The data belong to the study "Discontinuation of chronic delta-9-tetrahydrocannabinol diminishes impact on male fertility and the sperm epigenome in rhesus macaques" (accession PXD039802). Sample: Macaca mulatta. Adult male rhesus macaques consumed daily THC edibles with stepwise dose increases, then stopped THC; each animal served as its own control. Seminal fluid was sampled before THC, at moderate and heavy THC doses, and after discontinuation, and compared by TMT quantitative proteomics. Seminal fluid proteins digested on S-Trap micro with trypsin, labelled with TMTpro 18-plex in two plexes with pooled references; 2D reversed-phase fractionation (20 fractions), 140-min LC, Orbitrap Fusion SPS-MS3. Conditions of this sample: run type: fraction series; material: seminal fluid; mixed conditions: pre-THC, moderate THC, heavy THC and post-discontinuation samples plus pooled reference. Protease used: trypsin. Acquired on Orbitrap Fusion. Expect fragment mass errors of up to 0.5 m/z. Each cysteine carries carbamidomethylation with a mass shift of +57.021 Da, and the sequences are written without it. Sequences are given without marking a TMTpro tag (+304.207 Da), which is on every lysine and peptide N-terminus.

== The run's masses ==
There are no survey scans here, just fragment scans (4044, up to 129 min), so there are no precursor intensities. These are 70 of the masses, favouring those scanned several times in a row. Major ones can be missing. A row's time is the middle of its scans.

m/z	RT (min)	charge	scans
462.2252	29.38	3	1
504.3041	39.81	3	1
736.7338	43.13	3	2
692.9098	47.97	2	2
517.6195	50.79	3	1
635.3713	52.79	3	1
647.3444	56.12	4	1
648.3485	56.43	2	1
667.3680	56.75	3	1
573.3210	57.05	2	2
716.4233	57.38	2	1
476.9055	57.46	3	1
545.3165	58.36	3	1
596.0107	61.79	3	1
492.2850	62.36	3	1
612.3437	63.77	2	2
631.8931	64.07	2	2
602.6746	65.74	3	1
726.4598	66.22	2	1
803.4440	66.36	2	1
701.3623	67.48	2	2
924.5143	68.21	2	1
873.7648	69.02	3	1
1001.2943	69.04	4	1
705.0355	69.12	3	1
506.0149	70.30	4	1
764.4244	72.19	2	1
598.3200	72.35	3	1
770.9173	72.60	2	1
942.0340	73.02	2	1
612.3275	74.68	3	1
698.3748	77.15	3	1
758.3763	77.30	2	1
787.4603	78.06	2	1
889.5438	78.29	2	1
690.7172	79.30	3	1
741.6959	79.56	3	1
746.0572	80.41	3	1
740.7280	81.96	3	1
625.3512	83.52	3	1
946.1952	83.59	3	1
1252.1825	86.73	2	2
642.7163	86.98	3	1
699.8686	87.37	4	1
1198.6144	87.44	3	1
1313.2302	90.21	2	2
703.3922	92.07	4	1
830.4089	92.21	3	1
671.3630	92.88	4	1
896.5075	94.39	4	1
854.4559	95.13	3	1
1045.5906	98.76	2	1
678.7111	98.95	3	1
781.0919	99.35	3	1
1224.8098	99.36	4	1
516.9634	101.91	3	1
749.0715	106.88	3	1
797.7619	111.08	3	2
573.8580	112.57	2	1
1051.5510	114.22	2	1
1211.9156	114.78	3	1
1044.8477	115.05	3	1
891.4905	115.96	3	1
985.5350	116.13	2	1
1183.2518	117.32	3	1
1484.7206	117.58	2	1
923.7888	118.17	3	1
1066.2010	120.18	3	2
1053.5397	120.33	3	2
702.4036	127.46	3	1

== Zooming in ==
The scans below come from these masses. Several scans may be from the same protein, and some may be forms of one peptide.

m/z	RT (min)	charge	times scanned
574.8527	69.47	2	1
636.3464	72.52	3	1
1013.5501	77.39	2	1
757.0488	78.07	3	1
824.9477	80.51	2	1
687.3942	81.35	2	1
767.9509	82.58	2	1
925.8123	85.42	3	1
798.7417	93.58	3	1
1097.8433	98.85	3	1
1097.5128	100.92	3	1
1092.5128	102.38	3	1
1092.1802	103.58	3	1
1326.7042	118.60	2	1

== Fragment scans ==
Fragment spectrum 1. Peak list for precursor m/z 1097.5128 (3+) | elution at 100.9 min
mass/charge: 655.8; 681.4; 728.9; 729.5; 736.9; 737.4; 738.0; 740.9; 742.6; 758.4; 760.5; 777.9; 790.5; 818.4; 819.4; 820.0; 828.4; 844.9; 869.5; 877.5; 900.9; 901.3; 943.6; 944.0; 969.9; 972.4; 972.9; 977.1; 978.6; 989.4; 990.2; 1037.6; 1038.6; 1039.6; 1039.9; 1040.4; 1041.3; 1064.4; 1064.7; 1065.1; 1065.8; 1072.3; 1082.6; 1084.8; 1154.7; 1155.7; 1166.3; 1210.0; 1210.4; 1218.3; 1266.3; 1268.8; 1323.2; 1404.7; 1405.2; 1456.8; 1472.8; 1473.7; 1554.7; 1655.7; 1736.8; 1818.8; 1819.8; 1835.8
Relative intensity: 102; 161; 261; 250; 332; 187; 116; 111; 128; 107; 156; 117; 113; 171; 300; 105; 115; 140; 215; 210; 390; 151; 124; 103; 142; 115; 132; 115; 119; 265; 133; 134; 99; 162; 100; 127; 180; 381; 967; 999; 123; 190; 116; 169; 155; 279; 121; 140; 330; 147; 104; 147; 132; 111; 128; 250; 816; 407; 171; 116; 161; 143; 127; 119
Shortlist:
- DFNPVCGTDMITYPNECTLCM(ox)K (high, 90%)
Identified fragments:
| m/z | ion |
|---|---|
| 681.4 | b3 |
| 736.9 | y9 2+ |
| 758.4 | y3 |
| 760.5 | b4-H2O |
| 777.9 | b11 2+ |
| 818.4 | y10 2+ |
| 819.4 | b12-H2O 2+ |
| 828.4 | b12 2+ |
| 877.5 | b5 |
| 900.9 | b13-H2O 2+ |
| 1037.6 | b6 |
| 1038.6 | b6 isotope |
| 1210.4 | b18 2+ |
| 1472.8 | y9 |
| 1473.7 | y9 isotope |
| 1554.7 | b11 |
| 1655.7 | b12 |
| 1736.8 | y11 |
| 1818.8 | b13 |
| 1819.8 | b13 isotope |

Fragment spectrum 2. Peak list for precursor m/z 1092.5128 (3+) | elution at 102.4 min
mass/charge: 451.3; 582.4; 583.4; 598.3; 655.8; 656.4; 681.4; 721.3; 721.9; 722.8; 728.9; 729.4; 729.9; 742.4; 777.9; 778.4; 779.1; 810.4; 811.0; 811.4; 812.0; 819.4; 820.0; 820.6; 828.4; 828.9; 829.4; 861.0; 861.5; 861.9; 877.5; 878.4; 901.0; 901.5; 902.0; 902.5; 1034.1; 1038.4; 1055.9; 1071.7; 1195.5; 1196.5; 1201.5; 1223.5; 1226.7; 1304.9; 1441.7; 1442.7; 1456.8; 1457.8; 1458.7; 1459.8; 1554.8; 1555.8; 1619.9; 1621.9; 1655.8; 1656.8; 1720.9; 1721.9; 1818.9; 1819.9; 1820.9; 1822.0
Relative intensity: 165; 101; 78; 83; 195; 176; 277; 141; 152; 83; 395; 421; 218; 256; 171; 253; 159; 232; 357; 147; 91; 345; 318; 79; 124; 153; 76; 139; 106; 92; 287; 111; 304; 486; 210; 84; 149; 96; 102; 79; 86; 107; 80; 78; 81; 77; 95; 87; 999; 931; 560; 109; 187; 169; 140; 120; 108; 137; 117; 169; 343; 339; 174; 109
Shortlist:
- DFNPVCGTDMITYPNECTLCMK isolated at M+1 (moderate, 75%)
- DFNPVCGTDMITYPN(deam)ECTLCMK (very low, 10%)
Identified fragments under the best match:
| m/z | ion |
|---|---|
| 451.3 | y1 |
| 582.4 | y2 |
| 598.3 | b8 2+ |
| 655.8 | b9 2+ |
| 681.4 | b3 |
| 721.3 | b10 2+ |
| 728.9 | y9 2+ |
| 742.4 | y3 |
| 777.9 | b11 2+ |
| 778.4 | b4 |
| 810.4 | y10 2+ |
| 819.4 | b12-H2O 2+ |
| 828.4 | b12 2+ |
| 861.0 | y11 2+ |
| 877.5 | b5 |
| 878.4 | b5 isotope |
| 901.0 | b13-H2O 2+ |
| 1195.5 | b8 |
| 1201.5 | b18-H2O 2+ |
| 1441.7 | b10 |
| 1442.7 | b10 isotope |
| 1456.8 | y9 |
| 1457.8 | y9 isotope |
| 1554.8 | b11 |
| 1555.8 | b11 isotope |
| 1619.9 | y10 |
| 1655.8 | b12 |
| 1656.8 | b12 isotope |
| 1720.9 | y11 |
| 1818.9 | b13 |
| 1819.9 | b13 isotope |

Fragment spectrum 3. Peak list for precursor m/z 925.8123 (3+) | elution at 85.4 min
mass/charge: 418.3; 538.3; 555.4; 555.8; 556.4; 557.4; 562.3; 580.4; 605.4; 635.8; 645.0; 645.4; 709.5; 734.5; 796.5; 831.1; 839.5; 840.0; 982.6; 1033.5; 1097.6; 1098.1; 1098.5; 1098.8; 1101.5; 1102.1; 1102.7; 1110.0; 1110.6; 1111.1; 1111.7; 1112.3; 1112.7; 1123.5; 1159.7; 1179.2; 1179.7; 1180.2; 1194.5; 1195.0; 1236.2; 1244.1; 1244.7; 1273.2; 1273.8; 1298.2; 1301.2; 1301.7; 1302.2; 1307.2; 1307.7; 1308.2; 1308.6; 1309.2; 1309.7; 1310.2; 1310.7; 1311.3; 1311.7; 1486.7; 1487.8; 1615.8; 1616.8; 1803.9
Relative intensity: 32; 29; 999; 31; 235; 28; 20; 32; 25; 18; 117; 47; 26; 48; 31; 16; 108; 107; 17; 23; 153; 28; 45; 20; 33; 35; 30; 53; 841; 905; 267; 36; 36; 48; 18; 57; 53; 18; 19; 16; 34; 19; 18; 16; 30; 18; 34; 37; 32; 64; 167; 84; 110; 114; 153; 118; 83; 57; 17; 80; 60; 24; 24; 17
Shortlist: no reliable match

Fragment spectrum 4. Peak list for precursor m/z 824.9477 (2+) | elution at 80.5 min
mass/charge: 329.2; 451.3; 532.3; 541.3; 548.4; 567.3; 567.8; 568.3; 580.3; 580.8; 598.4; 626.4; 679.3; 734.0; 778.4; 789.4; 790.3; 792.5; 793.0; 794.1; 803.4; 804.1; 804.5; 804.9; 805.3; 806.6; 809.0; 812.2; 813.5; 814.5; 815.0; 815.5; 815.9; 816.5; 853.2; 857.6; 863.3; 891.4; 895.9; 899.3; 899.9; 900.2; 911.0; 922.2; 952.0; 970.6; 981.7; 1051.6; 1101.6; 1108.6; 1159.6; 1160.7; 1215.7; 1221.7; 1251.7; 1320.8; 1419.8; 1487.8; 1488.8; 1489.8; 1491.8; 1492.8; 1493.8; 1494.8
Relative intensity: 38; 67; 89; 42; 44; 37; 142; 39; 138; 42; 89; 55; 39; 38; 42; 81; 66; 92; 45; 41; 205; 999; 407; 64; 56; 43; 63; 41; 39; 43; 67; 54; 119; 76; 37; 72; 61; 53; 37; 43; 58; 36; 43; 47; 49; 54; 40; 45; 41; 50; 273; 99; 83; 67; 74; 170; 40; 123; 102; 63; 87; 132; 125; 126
Shortlist:
- ENMLCVGIVPGR (high, 90%)
Identified fragments:
| m/z | ion |
|---|---|
| 329.2 | y3 |
| 541.3 | y5 |
| 548.4 | b2 |
| 598.4 | y6 |
| 679.3 | b3 |
| 792.5 | b4 |
| 815.9 | prec-H2O 2+ |
| 857.6 | y8 |
| 970.6 | y9 |
| 1051.6 | b6 |
| 1101.6 | y10 |
| 1108.6 | b7 |
| 1215.7 | y11 |
| 1221.7 | b8 |
| 1320.8 | b9 |

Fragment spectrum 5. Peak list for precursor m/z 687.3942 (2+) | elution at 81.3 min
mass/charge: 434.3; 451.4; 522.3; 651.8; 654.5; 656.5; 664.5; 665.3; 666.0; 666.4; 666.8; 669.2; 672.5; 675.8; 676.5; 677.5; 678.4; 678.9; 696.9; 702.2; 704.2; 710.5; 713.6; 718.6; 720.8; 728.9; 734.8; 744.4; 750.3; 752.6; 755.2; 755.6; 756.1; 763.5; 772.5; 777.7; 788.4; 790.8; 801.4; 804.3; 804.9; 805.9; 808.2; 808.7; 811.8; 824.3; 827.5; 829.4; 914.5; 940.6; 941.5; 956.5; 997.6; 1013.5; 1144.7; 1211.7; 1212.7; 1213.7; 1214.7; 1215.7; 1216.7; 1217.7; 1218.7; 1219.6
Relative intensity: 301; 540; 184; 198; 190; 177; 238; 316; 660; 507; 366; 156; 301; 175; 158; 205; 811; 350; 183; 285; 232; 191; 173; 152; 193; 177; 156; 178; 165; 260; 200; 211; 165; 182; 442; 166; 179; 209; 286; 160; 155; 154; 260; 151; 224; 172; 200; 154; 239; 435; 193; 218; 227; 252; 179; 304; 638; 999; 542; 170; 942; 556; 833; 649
Shortlist:
- EYFGIVSVR (high, 90%)
Identified fragments:
| m/z | ion |
|---|---|
| 434.3 | b1 |
| 678.4 | prec-H2O 2+ |
| 744.4 | b3 |
| 801.4 | b4 |
| 914.5 | b5 |
| 940.6 | y8 |
| 941.5 | y8 isotope |
| 1013.5 | b6 |

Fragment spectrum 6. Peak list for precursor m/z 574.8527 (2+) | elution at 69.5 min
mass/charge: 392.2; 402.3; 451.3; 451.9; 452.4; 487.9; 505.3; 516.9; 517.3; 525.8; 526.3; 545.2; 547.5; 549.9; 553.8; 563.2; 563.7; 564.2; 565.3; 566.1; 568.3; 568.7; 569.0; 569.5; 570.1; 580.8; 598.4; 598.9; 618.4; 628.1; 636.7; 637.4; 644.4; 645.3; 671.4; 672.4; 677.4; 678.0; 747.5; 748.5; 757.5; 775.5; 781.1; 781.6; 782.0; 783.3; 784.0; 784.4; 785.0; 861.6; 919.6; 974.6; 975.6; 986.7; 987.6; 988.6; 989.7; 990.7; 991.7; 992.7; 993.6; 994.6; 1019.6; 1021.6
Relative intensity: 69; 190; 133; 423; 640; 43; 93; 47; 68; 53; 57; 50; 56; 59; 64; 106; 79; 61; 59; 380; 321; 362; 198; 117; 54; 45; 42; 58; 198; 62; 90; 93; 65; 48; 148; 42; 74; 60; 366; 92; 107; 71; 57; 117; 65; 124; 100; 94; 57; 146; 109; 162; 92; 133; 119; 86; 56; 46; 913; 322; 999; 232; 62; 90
Shortlist:
- SILENLR (high, 90%)
Identified fragments:
| m/z | ion |
|---|---|
| 392.2 | b1 |
| 402.3 | y3 |
| 505.3 | b2 |
| 566.1 | prec-H2O 2+ |
| 618.4 | b3 |
| 644.4 | y5 |
| 747.5 | b4 |
| 748.5 | b4 isotope |
| 757.5 | y6 |
| 861.6 | b5 |
| 974.6 | b6 |
| 975.6 | b6 isotope |

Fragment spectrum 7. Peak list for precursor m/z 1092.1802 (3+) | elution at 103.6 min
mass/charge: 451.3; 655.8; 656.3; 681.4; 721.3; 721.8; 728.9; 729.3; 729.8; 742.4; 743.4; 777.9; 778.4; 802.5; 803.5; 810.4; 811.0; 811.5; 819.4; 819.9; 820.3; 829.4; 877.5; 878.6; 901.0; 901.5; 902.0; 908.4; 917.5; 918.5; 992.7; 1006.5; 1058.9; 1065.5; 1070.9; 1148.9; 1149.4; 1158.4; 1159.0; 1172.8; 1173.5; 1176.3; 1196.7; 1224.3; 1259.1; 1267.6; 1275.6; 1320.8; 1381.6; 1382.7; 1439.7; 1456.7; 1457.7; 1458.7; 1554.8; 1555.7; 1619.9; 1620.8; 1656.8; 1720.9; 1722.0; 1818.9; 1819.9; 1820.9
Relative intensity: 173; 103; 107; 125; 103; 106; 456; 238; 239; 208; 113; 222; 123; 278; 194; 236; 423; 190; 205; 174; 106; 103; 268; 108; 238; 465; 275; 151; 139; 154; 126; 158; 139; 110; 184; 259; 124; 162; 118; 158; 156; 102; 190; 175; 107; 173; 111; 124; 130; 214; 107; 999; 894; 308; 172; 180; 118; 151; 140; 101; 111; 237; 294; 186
Against scan 1, this peptide measures about 16.00 Da lighter. Shared peaks include scan 1's b3, b5, b11, b11 2+ and b13. Moved by the same mass, divided by the ion's charge: scan 1's y3 to 742.4, y9 to 1456.7, y9 2+ to 728.9, y10 2+ to 810.4, y11 to 1720.9.
Shortlist:
- DFNPVCGTDMITYPNECTLCMK (high, 90%)
Identified fragments:
| m/z | ion |
|---|---|
| 451.3 | y1 |
| 681.4 | b3 |
| 728.9 | y9 2+ |
| 742.4 | y3 |
| 743.4 | y3 isotope |
| 777.9 | b11 2+ |
| 778.4 | b4 |
| 810.4 | y10 2+ |
| 819.4 | b12-H2O 2+ |
| 877.5 | b5 |
| 878.6 | b5 isotope |
| 901.0 | b13-H2O 2+ |
| 917.5 | y12 2+ |
| 1006.5 | b15-H2O 2+ |
| 1439.7 | y9-NH3 |
| 1456.7 | y9 |
| 1457.7 | y9 isotope |
| 1554.8 | b11 |
| 1555.7 | b11 isotope |
| 1619.9 | y10 |
| 1720.9 | y11 |
| 1722.0 | y11 isotope |
| 1818.9 | b13 |
| 1819.9 | b13 isotope |

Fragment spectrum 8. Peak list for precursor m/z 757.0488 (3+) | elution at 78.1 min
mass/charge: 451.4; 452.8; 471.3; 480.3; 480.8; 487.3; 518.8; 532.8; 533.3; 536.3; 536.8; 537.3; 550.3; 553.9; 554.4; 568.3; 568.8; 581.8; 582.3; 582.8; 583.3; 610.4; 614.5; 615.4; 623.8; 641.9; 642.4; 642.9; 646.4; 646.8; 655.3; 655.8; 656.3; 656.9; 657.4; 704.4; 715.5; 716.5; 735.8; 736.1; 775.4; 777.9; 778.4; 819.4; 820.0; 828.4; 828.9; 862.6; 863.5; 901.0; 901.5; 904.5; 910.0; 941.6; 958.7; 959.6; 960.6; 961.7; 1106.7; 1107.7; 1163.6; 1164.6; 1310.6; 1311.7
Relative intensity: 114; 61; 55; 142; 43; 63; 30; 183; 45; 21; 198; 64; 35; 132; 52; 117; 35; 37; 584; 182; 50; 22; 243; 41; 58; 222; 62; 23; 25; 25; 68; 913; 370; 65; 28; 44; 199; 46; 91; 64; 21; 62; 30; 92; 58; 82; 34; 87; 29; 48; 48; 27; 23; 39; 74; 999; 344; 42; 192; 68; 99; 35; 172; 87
Shortlist: unassigned

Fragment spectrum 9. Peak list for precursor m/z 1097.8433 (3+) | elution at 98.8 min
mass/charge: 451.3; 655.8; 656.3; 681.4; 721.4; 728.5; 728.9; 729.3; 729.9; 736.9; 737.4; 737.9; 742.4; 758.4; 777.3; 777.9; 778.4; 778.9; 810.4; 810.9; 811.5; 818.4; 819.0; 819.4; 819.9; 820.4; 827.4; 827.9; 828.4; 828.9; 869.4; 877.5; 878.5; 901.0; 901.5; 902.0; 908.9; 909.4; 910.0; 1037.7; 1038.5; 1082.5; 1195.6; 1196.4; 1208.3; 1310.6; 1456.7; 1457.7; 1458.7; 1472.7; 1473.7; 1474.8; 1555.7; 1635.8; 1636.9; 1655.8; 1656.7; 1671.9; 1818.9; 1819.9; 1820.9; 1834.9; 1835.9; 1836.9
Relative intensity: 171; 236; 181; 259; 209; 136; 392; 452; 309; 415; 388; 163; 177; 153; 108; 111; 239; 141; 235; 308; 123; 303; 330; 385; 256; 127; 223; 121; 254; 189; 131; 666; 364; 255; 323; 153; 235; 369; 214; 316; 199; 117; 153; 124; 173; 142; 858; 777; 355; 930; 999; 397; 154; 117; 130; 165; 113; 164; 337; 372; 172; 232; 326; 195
Compared with scan 1, this peptide measures about 0.99 Da heavier. Shared peaks include scan 1's b3, b5, b11 2+, b12, b12 2+, b13, y3 and y9 2+.
Shortlist:
- DFNPVCGTDMITYPN(deam)ECTLCM(ox)K (moderate, 75%)
- DFNPVCGTDMITYPNECTLCM(ox)K isolated at M+1 (very low, 10%)
Identified fragments under the best match:
| m/z | ion |
|---|---|
| 451.3 | y1 |
| 655.8 | b9 2+ |
| 681.4 | b3 |
| 721.4 | b10 2+ |
| 737.4 | y9 2+ |
| 758.4 | y3 |
| 777.9 | b11 2+ |
| 819.0 | y10 2+ |
| 828.4 | b12 2+ |
| 869.4 | y11 2+ |
| 877.5 | b5 |
| 878.5 | b5 isotope |
| 901.0 | b13-H2O 2+ |
| 1195.6 | b8 |
| 1196.4 | b8 isotope |
| 1208.3 | y17 2+ |
| 1310.6 | b9 |
| 1473.7 | y9 |
| 1474.8 | y9 isotope |
| 1636.9 | y10 |
| 1655.8 | b12 |
| 1656.7 | b12 isotope |
| 1818.9 | b13 |
| 1819.9 | b13 isotope |

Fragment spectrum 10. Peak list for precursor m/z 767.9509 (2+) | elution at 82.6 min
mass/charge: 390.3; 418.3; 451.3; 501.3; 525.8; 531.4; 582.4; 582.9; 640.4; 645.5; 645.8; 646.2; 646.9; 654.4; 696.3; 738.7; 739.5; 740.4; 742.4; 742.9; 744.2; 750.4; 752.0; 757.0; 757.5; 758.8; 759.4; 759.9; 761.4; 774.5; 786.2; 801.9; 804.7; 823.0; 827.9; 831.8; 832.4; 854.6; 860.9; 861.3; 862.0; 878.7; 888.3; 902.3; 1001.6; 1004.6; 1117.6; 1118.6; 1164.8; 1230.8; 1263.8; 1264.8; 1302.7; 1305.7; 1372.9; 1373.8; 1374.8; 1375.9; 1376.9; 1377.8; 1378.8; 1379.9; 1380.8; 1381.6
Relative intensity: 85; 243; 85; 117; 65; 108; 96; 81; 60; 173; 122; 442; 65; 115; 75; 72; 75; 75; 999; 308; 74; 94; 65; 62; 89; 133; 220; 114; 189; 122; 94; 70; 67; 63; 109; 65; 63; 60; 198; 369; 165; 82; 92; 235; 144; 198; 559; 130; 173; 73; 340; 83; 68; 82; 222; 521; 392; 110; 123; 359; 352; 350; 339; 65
Shortlist:
- LLNENLYVPR (very high, 99%)
Identified fragments:
| m/z | ion |
|---|---|
| 390.3 | a1 |
| 418.3 | b1 |
| 531.4 | b2 |
| 645.5 | b3 |
| 757.5 | b4-NH3 |
| 758.8 | prec-H2O 2+ |
| 761.4 | y6 |
| 774.5 | b4 |
| 1001.6 | b6 |
| 1004.6 | y8 |
| 1117.6 | y9 |
| 1118.6 | y9 isotope |
| 1164.8 | b7 |
| 1263.8 | b8 |
| 1264.8 | b8 isotope |

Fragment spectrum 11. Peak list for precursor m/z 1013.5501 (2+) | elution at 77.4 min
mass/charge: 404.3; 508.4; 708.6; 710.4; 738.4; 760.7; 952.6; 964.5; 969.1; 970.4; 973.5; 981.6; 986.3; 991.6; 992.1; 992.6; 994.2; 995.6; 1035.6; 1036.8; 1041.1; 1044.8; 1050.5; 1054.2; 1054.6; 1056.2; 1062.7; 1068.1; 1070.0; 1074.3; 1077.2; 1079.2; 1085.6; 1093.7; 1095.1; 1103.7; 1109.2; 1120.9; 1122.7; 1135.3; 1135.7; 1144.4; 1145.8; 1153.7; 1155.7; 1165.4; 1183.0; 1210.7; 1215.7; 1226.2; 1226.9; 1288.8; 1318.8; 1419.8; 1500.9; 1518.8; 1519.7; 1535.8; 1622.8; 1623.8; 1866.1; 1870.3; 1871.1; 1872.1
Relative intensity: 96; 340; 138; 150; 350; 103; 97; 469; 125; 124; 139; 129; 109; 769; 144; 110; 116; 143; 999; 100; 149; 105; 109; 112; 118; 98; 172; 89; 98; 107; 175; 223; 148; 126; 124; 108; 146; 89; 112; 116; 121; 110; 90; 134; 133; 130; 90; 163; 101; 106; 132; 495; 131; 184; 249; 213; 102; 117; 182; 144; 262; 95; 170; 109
Shortlist: none found

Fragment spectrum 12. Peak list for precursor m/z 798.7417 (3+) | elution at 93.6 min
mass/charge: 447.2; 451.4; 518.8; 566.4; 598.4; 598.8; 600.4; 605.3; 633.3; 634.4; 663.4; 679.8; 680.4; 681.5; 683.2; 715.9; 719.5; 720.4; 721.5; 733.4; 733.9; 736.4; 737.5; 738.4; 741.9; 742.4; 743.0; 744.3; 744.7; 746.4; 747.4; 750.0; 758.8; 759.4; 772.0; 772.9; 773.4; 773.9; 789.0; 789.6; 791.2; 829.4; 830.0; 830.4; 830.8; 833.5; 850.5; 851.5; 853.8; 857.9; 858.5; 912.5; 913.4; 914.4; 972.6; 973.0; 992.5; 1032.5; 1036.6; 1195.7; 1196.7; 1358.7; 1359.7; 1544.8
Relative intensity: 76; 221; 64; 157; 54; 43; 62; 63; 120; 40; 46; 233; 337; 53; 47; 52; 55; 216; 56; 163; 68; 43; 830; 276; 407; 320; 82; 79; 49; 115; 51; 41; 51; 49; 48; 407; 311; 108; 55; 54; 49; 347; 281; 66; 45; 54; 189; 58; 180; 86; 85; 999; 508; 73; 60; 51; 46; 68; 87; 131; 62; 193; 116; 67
Shortlist:
- NYCGLPGEYWLGNDK (very high, 99%)
Identified fragments:
| m/z | ion |
|---|---|
| 451.4 | y1 |
| 518.8 | y6 2+ |
| 566.4 | y2 |
| 598.4 | b8 2+ |
| 600.4 | y7 2+ |
| 663.4 | y3-NH3 |
| 679.8 | b9 2+ |
| 680.4 | y3 |
| 681.5 | y3 isotope |
| 719.5 | y4-H2O |
| 720.4 | y4-NH3 |
| 721.5 | y4-NH3 isotope |
| 737.5 | y4 |
| 738.4 | y4 isotope |
| 741.9 | y10 2+ |
| 742.4 | b3 |
| 772.9 | b10 2+ |
| 829.4 | b11 2+ |
| 833.5 | y5-NH3 |
| 850.5 | y5 |
| 851.5 | y5 isotope |
| 857.9 | b12 2+ |
| 912.5 | b5 |
| 913.4 | b5 isotope |
| 972.6 | b14 2+ |
| 992.5 | b6-NH3 |
| 1036.6 | y6 |
| 1195.7 | b8 |
| 1196.7 | b8 isotope |
| 1358.7 | b9 |
| 1359.7 | b9 isotope |
| 1544.8 | b10 |

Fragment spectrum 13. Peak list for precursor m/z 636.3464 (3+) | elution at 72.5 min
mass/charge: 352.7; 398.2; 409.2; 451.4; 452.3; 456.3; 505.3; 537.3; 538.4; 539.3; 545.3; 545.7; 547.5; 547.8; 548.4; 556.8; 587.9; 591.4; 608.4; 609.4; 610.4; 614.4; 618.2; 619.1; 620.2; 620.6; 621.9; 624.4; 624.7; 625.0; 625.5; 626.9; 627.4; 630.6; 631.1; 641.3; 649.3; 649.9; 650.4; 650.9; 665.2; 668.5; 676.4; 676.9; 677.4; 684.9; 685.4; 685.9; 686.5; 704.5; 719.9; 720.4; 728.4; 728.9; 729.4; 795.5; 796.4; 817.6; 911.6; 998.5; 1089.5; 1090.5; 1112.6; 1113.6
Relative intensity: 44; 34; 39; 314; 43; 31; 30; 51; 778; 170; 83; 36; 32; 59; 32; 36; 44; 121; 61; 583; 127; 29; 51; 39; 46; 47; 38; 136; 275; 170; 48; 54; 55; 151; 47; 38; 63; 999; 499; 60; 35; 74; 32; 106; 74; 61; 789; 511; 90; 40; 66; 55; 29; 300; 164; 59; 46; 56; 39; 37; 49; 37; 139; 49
Shortlist:
- SLYQDSNWASK (very high, 99%)
Identified fragments:
| m/z | ion |
|---|---|
| 451.4 | y1 |
| 452.3 | y1 isotope |
| 456.3 | b5 2+ |
| 505.3 | b2 |
| 538.4 | y2 |
| 539.3 | y2 isotope |
| 591.4 | y3-H2O |
| 609.4 | y3 |
| 610.4 | y3 isotope |
| 630.6 | prec-H2O 3+ |
| 649.9 | b8 2+ |
| 668.5 | b3 |
| 685.4 | b9 2+ |
| 728.9 | b10 2+ |
| 795.5 | y4 |
| 911.6 | b5 |
| 998.5 | b6 |
| 1112.6 | b7 |
| 1113.6 | b7 isotope |

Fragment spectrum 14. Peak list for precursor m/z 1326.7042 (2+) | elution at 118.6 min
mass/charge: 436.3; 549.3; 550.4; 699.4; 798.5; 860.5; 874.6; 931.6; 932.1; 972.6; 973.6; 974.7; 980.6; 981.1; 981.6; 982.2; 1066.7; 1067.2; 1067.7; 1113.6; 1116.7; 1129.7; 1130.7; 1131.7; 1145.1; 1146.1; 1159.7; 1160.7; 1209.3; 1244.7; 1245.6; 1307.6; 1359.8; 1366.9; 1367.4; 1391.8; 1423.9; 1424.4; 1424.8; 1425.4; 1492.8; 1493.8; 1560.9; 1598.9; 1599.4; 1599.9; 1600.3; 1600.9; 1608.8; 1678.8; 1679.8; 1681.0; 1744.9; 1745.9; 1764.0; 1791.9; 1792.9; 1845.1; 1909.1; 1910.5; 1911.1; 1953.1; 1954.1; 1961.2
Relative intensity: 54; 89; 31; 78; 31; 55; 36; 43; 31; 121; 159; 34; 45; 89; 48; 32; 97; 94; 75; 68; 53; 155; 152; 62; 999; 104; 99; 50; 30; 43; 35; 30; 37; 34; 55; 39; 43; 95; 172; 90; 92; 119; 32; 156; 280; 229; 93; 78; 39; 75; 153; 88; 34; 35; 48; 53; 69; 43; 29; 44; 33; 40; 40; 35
Shortlist:
- MLPTIIADN(deam)AGYDSADLVAQLR (low, 60%)
- MLPTIIADNAGYDSADLVAQLR isolated at M+1 (very low, 20%)
Identified fragments under the best match:
| m/z | ion |
|---|---|
| 436.3 | b1 |
| 549.3 | b2 |
| 550.4 | b2 isotope |
| 699.4 | y6 |
| 860.5 | b5 |
| 972.6 | y9 |
| 973.6 | b6 |
| 974.7 | b6 isotope |
| 1159.7 | b8 |
| 1160.7 | b8 isotope |
| 1307.6 | y12 |
| 1493.8 | y14 |
| 1608.8 | y15 |
| 1679.8 | y16 |
| 1792.9 | y17 |

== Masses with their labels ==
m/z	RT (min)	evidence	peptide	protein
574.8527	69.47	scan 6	SILENLR	FGB
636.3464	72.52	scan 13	SLYQDSNWASK	TFRC
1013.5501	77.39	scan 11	unlabelled	-
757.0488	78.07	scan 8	unlabelled	-
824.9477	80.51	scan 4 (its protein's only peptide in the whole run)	ENMLCVGIVPGR	PRSS58 (rests on one peptide)
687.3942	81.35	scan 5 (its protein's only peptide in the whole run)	EYFGIVSVR	GINM1 (rests on one peptide)
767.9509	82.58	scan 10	LLNENLYVPR	TFRC
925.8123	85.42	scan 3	unlabelled	-
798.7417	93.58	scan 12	NYCGLPGEYWLGNDK	FGB
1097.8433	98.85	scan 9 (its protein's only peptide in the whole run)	DFNPVCGTDMITYPN(deam)ECTLCM(ox)K (modification uncertain)	SPINK2 (rests on one peptide)
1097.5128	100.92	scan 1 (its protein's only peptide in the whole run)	DFNPVCGTDMITYPNECTLCM(ox)K	SPINK2 (rests on one peptide)
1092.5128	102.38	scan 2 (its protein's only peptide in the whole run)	DFNPVCGTDMITYPNECTLCMK isolated at M+1 (modification uncertain)	SPINK2 (rests on one peptide)
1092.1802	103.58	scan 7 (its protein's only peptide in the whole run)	DFNPVCGTDMITYPNECTLCMK	SPINK2 (rests on one peptide)
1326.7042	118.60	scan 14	MLPTIIADN(deam)AGYDSADLVAQLR (uncertain)	CCT2, if the peptide is right

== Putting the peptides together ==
- Scans 6 and 12: 2 peptides of Fibrinogen beta chain (FGB, F6UZ87). These scans cover residues 200-206 and 314-328 of its 491 residues.
- Scans 10 and 13: 2 peptides of Transferrin receptor protein 1 (TFRC, F6UX47). These scans cover residues 146-155 and 521-531 of its 760 residues.